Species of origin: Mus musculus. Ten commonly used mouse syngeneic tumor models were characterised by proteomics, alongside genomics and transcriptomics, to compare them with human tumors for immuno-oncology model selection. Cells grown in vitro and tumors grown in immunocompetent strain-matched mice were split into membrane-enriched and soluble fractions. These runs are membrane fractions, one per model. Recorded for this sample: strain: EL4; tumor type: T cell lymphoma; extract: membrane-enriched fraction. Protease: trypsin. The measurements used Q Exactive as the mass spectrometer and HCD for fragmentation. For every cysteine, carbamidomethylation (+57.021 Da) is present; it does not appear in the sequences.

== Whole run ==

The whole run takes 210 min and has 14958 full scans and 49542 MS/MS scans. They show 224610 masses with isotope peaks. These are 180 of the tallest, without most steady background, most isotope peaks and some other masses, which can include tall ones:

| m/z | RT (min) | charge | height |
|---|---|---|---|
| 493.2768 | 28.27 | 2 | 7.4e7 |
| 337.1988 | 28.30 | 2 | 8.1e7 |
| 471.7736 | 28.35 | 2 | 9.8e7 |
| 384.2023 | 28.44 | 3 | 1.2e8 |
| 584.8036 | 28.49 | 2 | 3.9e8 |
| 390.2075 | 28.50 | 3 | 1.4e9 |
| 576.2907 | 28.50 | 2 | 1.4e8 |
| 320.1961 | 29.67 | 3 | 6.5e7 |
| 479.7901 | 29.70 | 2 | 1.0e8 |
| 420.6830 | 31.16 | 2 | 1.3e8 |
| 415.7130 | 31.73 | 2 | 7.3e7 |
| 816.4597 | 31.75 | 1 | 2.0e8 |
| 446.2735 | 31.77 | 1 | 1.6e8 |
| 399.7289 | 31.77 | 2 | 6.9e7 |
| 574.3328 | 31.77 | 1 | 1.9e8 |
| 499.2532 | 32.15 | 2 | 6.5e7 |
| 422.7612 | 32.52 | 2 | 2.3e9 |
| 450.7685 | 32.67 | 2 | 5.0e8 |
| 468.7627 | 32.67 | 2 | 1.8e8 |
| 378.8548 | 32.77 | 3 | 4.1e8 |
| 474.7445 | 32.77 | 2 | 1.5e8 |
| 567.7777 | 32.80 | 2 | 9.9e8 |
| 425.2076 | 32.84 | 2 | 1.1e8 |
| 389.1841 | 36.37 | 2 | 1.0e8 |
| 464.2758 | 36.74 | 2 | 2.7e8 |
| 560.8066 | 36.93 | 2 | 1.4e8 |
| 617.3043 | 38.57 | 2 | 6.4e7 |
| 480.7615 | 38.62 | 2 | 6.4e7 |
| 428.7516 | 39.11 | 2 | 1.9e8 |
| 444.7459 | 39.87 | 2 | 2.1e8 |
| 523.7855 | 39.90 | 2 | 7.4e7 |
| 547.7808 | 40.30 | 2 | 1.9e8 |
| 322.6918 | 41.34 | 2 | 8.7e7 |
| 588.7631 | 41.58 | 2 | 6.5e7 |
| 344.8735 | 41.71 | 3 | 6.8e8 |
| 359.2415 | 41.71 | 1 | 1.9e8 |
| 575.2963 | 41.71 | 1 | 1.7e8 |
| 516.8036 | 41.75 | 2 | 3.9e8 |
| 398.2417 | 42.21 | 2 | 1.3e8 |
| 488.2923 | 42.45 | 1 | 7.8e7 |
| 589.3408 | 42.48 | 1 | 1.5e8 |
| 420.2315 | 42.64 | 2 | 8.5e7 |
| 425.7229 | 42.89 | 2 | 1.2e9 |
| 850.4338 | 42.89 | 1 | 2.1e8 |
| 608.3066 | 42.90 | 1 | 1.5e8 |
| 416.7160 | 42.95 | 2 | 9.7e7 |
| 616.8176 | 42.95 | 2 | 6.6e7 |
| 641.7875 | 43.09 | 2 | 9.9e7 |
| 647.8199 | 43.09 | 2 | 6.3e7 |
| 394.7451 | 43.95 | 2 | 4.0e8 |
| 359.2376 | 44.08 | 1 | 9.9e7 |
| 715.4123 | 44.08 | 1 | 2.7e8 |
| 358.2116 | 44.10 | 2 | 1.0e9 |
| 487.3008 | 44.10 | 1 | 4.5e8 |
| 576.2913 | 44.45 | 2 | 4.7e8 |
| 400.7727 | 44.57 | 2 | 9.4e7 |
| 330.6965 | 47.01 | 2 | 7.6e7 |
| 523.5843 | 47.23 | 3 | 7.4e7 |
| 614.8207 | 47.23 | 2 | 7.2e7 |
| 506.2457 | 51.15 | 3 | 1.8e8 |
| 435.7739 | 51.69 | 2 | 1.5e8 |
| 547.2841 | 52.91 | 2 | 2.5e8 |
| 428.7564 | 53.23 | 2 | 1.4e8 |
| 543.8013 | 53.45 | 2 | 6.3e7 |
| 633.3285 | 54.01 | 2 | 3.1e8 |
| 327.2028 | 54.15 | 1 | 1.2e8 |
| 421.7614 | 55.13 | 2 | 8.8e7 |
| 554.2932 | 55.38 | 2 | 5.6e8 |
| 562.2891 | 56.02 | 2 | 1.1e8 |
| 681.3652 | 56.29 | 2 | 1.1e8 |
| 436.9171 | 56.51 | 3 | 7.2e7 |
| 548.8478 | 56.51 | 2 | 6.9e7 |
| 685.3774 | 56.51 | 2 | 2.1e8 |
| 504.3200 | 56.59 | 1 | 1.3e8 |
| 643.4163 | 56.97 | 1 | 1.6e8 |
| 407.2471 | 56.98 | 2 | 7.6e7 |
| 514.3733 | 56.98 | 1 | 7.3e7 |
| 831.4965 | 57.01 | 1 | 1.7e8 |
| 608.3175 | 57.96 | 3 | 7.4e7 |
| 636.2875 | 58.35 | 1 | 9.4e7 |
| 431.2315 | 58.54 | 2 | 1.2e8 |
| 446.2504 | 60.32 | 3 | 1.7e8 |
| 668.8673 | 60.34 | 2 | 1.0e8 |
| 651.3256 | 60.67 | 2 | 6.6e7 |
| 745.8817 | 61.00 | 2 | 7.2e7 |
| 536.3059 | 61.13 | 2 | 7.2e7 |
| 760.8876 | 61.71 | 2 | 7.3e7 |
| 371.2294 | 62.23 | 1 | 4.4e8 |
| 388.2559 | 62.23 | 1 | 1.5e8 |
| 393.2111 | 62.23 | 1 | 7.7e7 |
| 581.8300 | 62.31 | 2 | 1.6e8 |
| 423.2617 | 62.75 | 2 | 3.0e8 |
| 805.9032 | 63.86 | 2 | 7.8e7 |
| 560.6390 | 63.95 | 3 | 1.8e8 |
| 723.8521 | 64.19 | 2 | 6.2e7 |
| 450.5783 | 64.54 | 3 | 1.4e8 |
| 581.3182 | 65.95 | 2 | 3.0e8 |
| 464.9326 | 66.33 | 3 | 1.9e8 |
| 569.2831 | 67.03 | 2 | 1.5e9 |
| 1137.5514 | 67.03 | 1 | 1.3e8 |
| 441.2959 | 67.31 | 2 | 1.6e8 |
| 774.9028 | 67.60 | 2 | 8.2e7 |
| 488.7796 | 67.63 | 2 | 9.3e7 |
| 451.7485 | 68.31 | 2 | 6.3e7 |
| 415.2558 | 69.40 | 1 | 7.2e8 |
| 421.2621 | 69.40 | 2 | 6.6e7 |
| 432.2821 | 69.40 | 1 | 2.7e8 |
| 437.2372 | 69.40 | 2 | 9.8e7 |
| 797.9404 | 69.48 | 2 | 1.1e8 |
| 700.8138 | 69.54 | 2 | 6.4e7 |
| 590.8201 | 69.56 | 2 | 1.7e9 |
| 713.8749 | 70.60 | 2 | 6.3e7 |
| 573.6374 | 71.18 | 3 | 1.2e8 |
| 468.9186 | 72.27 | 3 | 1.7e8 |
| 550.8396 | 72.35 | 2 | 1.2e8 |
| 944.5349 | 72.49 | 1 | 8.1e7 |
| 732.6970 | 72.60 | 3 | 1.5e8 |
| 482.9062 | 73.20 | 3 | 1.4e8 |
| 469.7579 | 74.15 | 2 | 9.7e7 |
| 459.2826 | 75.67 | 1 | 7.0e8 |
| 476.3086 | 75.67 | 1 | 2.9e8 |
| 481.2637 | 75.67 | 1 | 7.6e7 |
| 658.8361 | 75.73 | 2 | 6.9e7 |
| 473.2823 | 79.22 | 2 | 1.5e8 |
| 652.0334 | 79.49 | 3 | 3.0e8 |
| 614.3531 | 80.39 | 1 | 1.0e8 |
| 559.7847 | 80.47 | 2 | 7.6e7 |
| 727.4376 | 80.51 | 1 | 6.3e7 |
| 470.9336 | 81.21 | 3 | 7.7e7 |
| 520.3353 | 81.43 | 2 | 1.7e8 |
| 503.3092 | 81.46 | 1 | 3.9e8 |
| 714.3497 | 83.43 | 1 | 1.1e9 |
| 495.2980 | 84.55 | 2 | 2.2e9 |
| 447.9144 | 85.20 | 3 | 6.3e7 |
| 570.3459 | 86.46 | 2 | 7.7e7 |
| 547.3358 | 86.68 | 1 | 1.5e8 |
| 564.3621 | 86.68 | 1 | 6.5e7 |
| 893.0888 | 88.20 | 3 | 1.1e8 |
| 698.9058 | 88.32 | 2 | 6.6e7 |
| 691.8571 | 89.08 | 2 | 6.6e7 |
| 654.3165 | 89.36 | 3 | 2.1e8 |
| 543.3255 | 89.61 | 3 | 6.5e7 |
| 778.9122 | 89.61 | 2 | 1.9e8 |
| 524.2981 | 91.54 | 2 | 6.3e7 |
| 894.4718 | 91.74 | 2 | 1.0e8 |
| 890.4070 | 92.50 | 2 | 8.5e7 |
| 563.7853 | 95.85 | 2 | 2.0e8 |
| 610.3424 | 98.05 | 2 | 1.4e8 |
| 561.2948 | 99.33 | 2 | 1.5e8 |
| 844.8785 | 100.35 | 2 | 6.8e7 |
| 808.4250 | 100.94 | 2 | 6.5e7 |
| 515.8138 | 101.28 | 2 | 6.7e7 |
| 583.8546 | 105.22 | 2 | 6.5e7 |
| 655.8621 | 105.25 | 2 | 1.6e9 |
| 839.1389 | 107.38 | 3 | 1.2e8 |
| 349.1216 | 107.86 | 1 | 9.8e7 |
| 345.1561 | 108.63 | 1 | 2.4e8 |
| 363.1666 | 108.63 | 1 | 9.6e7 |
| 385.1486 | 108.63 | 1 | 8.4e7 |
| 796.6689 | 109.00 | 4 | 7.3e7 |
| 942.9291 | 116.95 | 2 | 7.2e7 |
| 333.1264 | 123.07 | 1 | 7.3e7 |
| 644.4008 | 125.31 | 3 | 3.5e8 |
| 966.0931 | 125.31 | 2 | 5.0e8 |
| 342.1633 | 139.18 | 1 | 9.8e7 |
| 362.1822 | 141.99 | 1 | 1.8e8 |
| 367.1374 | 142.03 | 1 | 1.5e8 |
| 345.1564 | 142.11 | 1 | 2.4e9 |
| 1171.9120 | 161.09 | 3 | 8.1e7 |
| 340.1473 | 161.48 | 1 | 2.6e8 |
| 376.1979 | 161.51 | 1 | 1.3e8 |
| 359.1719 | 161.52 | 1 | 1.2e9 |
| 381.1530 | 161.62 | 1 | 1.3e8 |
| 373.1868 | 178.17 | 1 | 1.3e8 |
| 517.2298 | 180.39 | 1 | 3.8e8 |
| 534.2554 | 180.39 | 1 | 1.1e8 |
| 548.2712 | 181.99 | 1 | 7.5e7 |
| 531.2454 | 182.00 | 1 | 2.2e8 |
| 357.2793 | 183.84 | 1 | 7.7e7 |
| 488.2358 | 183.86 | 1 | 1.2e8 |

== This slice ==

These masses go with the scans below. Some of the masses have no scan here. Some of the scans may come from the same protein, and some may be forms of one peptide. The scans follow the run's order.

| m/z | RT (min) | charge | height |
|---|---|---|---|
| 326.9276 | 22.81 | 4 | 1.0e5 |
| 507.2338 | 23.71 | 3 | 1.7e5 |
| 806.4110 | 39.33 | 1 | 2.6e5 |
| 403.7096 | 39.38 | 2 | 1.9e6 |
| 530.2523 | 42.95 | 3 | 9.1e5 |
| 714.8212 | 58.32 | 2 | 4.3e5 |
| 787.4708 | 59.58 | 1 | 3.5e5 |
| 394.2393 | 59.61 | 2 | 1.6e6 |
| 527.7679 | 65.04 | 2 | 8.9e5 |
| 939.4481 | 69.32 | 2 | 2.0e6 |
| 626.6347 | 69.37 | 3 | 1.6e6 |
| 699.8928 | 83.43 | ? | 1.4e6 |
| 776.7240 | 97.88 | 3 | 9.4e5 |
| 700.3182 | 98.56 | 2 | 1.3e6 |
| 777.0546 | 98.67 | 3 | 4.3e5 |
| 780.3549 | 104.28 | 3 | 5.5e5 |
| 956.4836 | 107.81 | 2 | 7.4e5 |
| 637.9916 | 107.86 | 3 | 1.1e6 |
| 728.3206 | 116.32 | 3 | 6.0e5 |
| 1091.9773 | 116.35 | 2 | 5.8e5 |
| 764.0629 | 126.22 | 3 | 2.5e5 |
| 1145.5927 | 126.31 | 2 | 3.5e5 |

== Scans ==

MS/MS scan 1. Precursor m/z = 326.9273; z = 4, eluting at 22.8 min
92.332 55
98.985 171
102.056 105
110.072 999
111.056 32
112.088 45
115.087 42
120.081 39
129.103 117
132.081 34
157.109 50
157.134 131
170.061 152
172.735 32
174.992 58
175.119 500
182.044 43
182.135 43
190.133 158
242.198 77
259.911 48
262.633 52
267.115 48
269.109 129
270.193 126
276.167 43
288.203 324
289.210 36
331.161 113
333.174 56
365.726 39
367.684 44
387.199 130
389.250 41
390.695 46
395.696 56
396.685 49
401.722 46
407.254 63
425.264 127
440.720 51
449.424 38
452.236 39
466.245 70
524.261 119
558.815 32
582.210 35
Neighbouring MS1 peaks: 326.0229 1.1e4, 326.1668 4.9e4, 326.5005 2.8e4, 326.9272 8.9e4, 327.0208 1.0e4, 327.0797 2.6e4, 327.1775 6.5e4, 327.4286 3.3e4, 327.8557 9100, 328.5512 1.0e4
Ion assignments:
mz,ion
102.056,Imm-E
110.072,Imm-H
112.088,Imm-R-NH3
157.109,y1-H2O+
175.119,y1+
242.198,a2+
270.193,b2+
288.203,y2+
333.174,b5++
407.254,b3+
425.264,y3+
440.720,b7++
466.245,int NTHL
Peptide: RLHEENTHLR
Confidence in the match: very strong
Protein: Mitotic spindle assembly checkpoint protein MAD1 (Mad1l1, Q9WTX8)

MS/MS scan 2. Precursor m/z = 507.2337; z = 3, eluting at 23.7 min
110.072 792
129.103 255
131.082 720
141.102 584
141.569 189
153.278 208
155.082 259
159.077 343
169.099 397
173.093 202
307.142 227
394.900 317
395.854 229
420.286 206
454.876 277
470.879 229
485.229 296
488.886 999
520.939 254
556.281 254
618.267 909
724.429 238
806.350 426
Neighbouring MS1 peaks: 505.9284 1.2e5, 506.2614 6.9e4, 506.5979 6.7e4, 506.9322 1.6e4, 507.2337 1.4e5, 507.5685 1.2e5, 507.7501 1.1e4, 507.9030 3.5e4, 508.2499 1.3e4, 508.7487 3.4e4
Ion assignments:
mz,ion
110.072,Imm-H
129.103,y1-H2O+
131.082,a2+
141.102,int PA-CO
155.082,int AT-H2O
159.077,b2+
169.099,int PA
173.093,int AT
307.142,y2+
485.229,b6+
618.267,y5+
806.350,y7+
Peptide: GTPASATGASTSSHCK
Confidence in the match: strong
Protein: Treacle protein (Tcof1, O08784)

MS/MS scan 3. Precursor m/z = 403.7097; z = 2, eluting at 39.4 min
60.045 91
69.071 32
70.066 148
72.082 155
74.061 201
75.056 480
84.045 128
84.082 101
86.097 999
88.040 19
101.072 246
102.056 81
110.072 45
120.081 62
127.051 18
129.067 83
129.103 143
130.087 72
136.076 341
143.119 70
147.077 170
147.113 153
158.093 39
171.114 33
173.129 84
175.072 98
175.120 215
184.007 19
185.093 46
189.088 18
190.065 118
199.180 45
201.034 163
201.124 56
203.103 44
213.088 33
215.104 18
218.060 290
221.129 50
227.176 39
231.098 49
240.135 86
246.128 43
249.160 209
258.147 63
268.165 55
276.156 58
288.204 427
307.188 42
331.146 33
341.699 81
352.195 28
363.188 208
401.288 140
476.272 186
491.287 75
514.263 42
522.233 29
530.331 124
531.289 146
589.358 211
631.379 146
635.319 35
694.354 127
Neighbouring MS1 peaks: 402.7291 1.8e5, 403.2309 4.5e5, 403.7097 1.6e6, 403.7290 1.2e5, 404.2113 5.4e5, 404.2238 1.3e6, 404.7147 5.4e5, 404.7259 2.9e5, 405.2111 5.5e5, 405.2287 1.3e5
Ion assignments:
mz,ion
60.045,Imm-S
84.045,Imm-E-H2O
84.082,Imm-K-NH3
86.097,Imm-L/I
102.056,Imm-E
129.103,y1-H2O+
130.087,y1-NH3+
147.113,y1+
190.065,a2+
218.060,b2+
258.147,y2-H2O+
276.156,y2+
331.146,b3+
363.188,y3+
476.272,y4+
589.358,y5+
Peptide: GCLLSEK
Confidence in the match: very strong
Protein: DNA dC->dU-editing enzyme APOBEC-3 (Apobec3, Q99J72)

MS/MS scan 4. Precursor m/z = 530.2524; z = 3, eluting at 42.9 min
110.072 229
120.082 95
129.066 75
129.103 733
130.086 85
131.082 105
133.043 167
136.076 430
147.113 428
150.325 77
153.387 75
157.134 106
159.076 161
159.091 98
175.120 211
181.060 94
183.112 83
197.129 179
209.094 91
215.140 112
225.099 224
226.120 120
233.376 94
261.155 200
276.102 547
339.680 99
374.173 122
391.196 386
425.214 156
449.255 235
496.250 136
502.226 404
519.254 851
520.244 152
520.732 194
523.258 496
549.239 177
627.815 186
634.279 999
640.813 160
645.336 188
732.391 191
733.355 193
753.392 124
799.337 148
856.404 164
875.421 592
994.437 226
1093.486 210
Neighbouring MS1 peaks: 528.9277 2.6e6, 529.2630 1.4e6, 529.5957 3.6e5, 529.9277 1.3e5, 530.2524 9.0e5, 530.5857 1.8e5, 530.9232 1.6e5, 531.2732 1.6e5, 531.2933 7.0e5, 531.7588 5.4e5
Ion assignments:
mz,ion
110.072,Imm-H
131.082,a2+
133.043,Imm-C(cam)
159.076,b2+
175.120,y1+
339.680,b7-H2O++
374.173,y3-NH3+
391.196,y3+
425.214,int SISH
496.250,b5+
502.226,y4-NH3+
519.254,y4+
634.279,y5+
733.355,y6+
856.404,b8+
994.437,y8+
1093.486,y9+
Peptide: ASISHVTCVDQSER
Confidence in the match: very strong
Protein: Phospholipid transfer protein C2CD2L (C2cd2l, Q80X80)

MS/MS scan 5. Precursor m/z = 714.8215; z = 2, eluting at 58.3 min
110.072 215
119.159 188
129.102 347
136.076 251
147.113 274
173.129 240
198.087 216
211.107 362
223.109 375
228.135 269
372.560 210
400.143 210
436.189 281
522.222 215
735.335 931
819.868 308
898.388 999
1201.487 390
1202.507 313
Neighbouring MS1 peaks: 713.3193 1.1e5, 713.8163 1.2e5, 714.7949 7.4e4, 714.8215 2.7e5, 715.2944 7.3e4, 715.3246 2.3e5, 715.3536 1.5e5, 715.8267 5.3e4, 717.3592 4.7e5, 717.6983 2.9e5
Ion assignments:
mz,ion
129.102,y1-H2O+
136.076,Imm-Y
147.113,y1+
211.107,b2-NH3+
228.135,b2+
436.189,y3+
735.335,y6+
898.388,y7+
1201.487,y10+
Peptide: LNSSEYGELCEK
Confidence in the match: strong
Protein: E3 ubiquitin-protein ligase TM129 (Tmem129, Q8K304)

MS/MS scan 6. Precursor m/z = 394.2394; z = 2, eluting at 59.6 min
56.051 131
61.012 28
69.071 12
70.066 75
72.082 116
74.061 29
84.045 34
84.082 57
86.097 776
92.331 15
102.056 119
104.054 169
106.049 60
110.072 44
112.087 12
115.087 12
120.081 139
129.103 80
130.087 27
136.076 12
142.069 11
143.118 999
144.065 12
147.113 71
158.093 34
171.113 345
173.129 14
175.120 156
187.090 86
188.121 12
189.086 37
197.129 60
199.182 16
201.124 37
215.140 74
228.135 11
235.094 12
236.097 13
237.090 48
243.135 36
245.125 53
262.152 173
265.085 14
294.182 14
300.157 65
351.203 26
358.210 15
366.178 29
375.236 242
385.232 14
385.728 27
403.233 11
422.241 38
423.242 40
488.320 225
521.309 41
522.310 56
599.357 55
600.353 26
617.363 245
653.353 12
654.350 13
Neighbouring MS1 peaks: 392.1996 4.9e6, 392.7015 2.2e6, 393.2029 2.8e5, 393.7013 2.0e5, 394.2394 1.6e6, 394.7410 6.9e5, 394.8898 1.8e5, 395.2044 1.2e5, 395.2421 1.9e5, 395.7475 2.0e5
Ion assignments:
mz,ion
84.045,Imm-E-H2O
86.097,Imm-L/I
102.056,Imm-E
112.087,Imm-R-NH3
143.118,a2+
158.093,y1-NH3+
171.113,b2+
173.129,int IS-CO
175.120,y1+
201.124,int IS
215.140,int LE-CO
243.135,int LE
245.125,y2-NH3+
262.152,y2+
300.157,b3+
358.210,y3-NH3+
375.236,y3+
385.232,parent-H2O++
385.728,parent-NH3++
488.320,y4+
599.357,y5-H2O+
617.363,y5+
Peptide: GLEIISR
Confidence in the match: very strong
Protein: DNA dC->dU-editing enzyme APOBEC-3 (Apobec3, Q99J72) (or a close relative)

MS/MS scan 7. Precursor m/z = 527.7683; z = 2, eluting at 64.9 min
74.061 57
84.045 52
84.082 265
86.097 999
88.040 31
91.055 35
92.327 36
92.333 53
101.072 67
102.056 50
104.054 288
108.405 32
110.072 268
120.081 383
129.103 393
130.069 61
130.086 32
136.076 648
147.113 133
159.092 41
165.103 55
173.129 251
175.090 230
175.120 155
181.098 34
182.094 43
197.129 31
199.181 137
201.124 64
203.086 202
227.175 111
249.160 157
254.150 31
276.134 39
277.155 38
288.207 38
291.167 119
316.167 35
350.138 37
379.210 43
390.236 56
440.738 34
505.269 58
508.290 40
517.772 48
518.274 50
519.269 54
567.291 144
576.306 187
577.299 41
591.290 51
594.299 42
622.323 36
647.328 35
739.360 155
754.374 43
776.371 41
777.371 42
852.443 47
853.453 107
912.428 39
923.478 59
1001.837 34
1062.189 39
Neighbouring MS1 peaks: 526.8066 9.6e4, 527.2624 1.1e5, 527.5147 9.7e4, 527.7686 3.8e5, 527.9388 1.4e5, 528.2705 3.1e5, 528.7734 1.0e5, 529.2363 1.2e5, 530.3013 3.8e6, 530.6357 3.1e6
Ion assignments:
mz,ion
84.082,Imm-K-NH3
86.097,Imm-L/I
88.040,Imm-D
104.054,Imm-M
129.103,y1-H2O+
130.086,y1-NH3+
136.076,Imm-Y
147.113,y1+
175.090,a2+
203.086,b2+
249.160,int LY-CO
277.155,int LY
291.167,y3+
316.167,b3+
350.138,int YAD
390.236,y4+
505.269,y5+
576.306,y6+
739.360,y7+
852.443,y8+
923.478,y9+
Peptide: MALYADVSGK
Confidence in the match: very strong
Protein: Translocon-associated protein subunit delta (Ssr4, Q62186)

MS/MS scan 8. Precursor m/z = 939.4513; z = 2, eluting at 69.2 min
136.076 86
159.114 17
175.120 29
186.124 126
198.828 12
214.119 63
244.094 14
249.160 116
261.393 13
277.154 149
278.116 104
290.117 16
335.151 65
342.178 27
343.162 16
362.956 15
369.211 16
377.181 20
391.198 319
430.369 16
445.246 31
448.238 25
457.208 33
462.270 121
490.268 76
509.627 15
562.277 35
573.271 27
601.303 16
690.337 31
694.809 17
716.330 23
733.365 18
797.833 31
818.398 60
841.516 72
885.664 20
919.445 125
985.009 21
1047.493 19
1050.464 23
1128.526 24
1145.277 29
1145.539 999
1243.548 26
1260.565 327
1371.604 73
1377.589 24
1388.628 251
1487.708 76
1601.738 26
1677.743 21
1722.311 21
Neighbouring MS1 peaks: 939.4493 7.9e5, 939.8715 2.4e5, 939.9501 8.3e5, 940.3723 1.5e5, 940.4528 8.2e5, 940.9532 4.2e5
Ion assignments:
mz,ion
136.076,Imm-Y
175.120,y1+
186.124,int NV-CO
214.119,int NV
244.094,int QD
249.160,a2+
277.154,b2+
278.116,int YN
335.151,y2+
342.178,int NVQ
343.162,int VQD
377.181,int YNV
391.198,b3+
448.238,y3+
457.208,int NVQD
462.270,a4+
490.268,b4+
562.277,y4+
573.271,y9++
601.303,b5-NH3+
690.337,y5+
694.809,y11++
716.330,b6-NH3+
733.365,b6+
818.398,y6+
919.445,y7+
1128.526,y9-NH3+
1145.539,y9+
1243.548,y10-NH3+
1260.565,y10+
1371.604,y11-NH3+
1388.628,y11+
1487.708,y12+
1601.738,y13+
Peptide: LYNVQDPETQQNLCR
Confidence in the match: very strong
Protein: DNA dC->dU-editing enzyme APOBEC-3 (Apobec3, Q99J72)

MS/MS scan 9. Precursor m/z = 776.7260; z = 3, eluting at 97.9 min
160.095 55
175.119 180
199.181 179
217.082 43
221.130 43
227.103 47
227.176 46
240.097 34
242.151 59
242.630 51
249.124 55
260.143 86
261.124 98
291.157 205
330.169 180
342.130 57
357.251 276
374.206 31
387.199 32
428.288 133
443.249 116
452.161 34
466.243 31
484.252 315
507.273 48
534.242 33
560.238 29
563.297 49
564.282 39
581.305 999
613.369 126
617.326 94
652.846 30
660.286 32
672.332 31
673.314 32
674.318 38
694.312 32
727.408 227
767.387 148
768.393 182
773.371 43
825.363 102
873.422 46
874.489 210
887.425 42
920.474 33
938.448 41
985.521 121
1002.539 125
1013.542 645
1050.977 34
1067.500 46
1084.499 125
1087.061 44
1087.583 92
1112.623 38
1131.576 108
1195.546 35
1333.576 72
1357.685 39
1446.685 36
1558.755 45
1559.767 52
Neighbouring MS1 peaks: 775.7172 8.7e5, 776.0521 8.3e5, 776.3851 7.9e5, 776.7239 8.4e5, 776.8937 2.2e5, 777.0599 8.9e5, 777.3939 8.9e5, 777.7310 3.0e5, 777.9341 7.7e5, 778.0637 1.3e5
Ion assignments:
mz,ion
260.143,b2+
357.251,y3+
374.206,int PYL
428.288,y4+
452.161,int CYQ
534.242,b8-NH3++
613.369,y6+
727.408,y7+
768.393,y13++
825.363,int PYLCYQ
874.489,y8+
985.521,y9-NH3+
1002.539,y9+
1084.499,b8+
1131.576,y10+
Peptide: MKPYLCYQLEQFNGQAPLK
Confidence in the match: very strong
Protein: DNA dC->dU-editing enzyme APOBEC-3 (Apobec3, Q99J72)

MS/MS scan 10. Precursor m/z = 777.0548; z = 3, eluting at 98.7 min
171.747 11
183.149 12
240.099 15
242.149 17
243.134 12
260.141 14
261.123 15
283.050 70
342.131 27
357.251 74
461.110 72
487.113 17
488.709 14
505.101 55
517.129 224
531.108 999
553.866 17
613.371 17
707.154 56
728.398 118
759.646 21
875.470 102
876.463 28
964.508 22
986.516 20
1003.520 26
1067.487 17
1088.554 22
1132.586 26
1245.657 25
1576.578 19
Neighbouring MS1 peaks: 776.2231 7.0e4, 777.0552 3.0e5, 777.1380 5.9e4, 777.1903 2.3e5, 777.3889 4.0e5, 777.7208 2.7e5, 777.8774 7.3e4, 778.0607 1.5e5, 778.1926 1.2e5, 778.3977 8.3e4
Against scan 9, this peptide measures about 0.99 Da heavier. The peaks in common include that scan's b2+, y3+ and y6+. Shifted by that mass: that scan's y7+ to 728.398, y8+ to 875.470, y9+ to 1003.520, y10+ to 1132.586.
Ion assignments:
mz,ion
260.141,b2+
357.251,y3+
613.371,y6+
728.398,y7+
875.470,y8+
986.516,y9-NH3+
1003.520,y9+
1067.487,b8-NH3+
1132.586,y10+
1245.657,y11+
Peptide: MKPYLCYQLEQFN(+0.98)GQAPLK
Confidence in the match: strong
Protein: DNA dC->dU-editing enzyme APOBEC-3 (Apobec3, Q99J72)

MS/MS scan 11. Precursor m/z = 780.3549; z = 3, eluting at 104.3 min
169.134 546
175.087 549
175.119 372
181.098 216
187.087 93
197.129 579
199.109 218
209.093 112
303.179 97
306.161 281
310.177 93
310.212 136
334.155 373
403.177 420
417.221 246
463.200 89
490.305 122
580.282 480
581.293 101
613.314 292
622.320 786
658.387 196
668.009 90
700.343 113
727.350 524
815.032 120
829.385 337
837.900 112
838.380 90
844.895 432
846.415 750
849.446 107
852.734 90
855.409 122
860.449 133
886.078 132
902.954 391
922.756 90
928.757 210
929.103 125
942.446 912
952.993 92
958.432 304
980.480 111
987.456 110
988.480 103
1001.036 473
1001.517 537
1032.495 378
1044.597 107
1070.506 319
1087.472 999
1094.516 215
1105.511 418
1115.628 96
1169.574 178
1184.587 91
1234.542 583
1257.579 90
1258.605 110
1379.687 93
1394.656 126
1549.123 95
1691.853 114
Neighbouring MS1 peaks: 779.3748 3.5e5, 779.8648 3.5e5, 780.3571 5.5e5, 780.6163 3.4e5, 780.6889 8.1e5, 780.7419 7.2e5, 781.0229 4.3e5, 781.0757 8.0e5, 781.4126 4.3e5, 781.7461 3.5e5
Ion assignments:
mz,ion
175.119,y1+
303.179,y2+
403.177,b3+
417.221,y3+
580.282,y4+
613.314,b5+
700.343,b6+
727.350,y5+
829.385,b7+
838.380,y6-NH3+
855.409,y6+
942.446,y7+
958.432,b8+
1087.472,b9+
1105.511,y8+
1234.542,b10+
Peptide: RMDPLSEEEFYSQFYNQR
Confidence in the match: very strong
Protein: DNA dC->dU-editing enzyme APOBEC-3 (Apobec3, Q99J72)
Another precursor seems to contribute: FWEVISDEHGIDPTGTYHGDSDLQLER/4 at m/z 779.87, with b2+ 334.155, b3+ 463.200, y5+ 658.387, y7+ 860.449, y9+ 1032.495

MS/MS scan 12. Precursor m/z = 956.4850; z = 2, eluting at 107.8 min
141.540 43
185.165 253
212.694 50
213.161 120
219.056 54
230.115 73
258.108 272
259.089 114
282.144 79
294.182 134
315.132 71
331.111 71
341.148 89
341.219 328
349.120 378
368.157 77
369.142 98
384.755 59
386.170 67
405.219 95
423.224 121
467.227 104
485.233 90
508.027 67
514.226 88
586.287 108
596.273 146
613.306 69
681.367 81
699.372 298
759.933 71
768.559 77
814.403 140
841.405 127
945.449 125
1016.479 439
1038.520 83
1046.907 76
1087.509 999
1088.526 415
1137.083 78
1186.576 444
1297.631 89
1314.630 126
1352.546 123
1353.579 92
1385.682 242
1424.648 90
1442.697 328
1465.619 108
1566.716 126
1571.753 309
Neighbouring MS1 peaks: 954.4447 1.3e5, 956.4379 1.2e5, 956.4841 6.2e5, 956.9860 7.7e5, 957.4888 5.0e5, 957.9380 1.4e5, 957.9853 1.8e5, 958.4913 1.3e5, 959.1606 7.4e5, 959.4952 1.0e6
Ion assignments:
mz,ion
185.165,a2+
213.161,b2+
230.115,int QE-CO
258.108,int QE
294.182,y2+
315.132,int QEG
341.219,b3+
386.170,int QEGA
405.219,y3-H2O+
423.224,y3+
586.287,y4+
681.367,y5-H2O+
699.372,y5+
814.403,y6+
841.405,y15-H2O++
945.449,y7+
1016.479,y8+
1087.509,y9+
1186.576,y10+
1297.631,y11-NH3+
1314.630,y11+
1385.682,y12+
1442.697,y13+
1571.753,y14+
Peptide: LVQEGAQVAAMDLYEFK
Confidence in the match: very strong
Protein: DNA dC->dU-editing enzyme APOBEC-3 (Apobec3, Q99J72)

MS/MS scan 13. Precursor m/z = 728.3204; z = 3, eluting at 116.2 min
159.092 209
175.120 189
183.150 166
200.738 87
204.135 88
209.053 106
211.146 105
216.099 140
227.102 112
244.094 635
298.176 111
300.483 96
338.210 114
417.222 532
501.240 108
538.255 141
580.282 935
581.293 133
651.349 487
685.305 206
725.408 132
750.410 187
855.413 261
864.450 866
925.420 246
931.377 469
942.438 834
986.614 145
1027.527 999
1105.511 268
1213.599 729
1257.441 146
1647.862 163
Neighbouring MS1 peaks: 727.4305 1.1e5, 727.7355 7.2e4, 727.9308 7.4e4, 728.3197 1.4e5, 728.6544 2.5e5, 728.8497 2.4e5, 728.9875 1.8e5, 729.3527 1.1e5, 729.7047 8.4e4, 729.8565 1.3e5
Compared with scan 11, this peptide measures about 156.10 Da lighter. Recurring here: scan 11's y1+, y3+, y4+, y6+, y7+ and y8+. Moved by the same mass: that scan's b9+ to 931.377 (b8+ here).
Ion assignments:
mz,ion
175.120,y1+
298.176,int PLS
417.222,y3+
580.282,y4+
685.305,int PLSEEE
855.413,y6+
925.420,y7-NH3+
931.377,b8+
942.438,y7+
1105.511,y8+
Peptide: MDPLSEEEFYSQFYNQR
Confidence in the match: strong
Protein: DNA dC->dU-editing enzyme APOBEC-3 (Apobec3, Q99J72)

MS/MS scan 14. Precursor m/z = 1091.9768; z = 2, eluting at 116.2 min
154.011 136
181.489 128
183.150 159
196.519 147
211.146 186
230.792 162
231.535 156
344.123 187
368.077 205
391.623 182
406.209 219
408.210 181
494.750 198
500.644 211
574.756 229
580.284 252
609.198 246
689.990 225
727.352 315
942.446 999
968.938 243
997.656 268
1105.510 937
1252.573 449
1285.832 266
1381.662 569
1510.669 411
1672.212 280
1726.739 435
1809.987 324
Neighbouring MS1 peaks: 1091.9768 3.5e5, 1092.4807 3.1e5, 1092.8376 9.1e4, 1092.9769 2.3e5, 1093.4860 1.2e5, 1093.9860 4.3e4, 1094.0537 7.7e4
The same neutral mass as scan 13, in a different charge state and at about the same time. Recurring here: scan 13's y4+, y7+ and y8+.
Ion assignments:
mz,ion
183.150,int PL-CO
211.146,int PL
344.123,b3+
580.284,y4+
727.352,y5+
942.446,y7+
968.938,y15++
1105.510,y8+
1252.573,y9+
1510.669,y11+
1726.739,y13+
Peptide: MDPLSEEEFYSQFYNQR
Confidence in the match: very strong
Protein: DNA dC->dU-editing enzyme APOBEC-3 (Apobec3, Q99J72)

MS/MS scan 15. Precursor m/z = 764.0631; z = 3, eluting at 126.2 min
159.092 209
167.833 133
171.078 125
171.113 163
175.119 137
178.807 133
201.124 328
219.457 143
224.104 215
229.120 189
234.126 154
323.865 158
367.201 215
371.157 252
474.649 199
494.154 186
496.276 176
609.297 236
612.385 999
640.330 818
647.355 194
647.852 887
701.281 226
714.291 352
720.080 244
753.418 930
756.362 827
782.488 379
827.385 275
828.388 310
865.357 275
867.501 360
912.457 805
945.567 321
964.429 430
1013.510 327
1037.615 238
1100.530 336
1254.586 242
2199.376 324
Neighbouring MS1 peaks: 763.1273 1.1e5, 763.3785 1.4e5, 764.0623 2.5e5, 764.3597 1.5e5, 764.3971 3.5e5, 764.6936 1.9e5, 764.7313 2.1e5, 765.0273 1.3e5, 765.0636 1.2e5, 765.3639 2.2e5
Ion assignments:
mz,ion
171.113,b2+
367.201,y3+
640.330,b7+
647.355,y12++
753.418,y7+
1254.586,b12+
Peptide: AVPTGDVEDLPCGLLLSSVGYK
Confidence in the match: strong
Protein: NADPH:adrenodoxin oxidoreductase, mitochondrial (Fdxr, Q61578)
Another precursor seems to contribute: WGEAGAEYVVESTGVFTTMEK/3 at m/z 764.36, with y5+ 609.297, y6+ 756.362, y8+ 912.457, y9+ 1013.510, y10+ 1100.530

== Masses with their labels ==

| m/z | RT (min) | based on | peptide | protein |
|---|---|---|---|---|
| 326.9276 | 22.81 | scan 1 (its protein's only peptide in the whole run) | RLHEENTHLR | Mad1l1 (rests on one peptide) |
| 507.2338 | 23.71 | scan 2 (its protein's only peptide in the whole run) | GTPASATGASTSSHCK | Tcof1 (rests on one peptide) |
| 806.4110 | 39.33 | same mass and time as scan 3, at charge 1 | GCLLSEK | Apobec3 |
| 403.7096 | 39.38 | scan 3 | GCLLSEK | Apobec3 |
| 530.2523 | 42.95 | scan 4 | ASISHVTCVDQSER | C2cd2l |
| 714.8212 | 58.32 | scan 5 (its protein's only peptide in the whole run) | LNSSEYGELCEK | Tmem129 (rests on one peptide) |
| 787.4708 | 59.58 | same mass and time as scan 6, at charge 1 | GLEIISR | Apobec3 (or a close relative) |
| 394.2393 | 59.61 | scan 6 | GLEIISR | Apobec3 (or a close relative) |
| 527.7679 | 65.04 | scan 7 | MALYADVSGK | Ssr4 |
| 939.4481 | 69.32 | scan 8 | LYNVQDPETQQNLCR | Apobec3 |
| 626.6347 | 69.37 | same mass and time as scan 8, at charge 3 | LYNVQDPETQQNLCR | Apobec3 |
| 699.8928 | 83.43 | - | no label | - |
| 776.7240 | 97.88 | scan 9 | MKPYLCYQLEQFNGQAPLK | Apobec3 |
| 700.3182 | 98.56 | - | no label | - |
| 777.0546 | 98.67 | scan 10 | MKPYLCYQLEQFN(+0.98)GQAPLK | Apobec3 |
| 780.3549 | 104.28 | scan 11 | RMDPLSEEEFYSQFYNQR | Apobec3 |
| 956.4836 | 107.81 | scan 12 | LVQEGAQVAAMDLYEFK | Apobec3 |
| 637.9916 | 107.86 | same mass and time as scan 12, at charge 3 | LVQEGAQVAAMDLYEFK | Apobec3 |
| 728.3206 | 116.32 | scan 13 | MDPLSEEEFYSQFYNQR | Apobec3 |
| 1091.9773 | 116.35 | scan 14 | MDPLSEEEFYSQFYNQR | Apobec3 |
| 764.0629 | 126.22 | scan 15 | AVPTGDVEDLPCGLLLSSVGYK | Fdxr |
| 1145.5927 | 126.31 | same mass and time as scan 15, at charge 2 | AVPTGDVEDLPCGLLLSSVGYK | Fdxr |

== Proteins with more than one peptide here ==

- Scans 3, 6, 8, 9, 10, 11, 12, 13 and 14: 7 peptides of DNA dC->dU-editing enzyme APOBEC-3 (Apobec3, Q99J72). These scans cover residues 142-173, 243-260, 270-295 and 402-408 of its 440 residues. 1 of the peptides could also come from a close relative.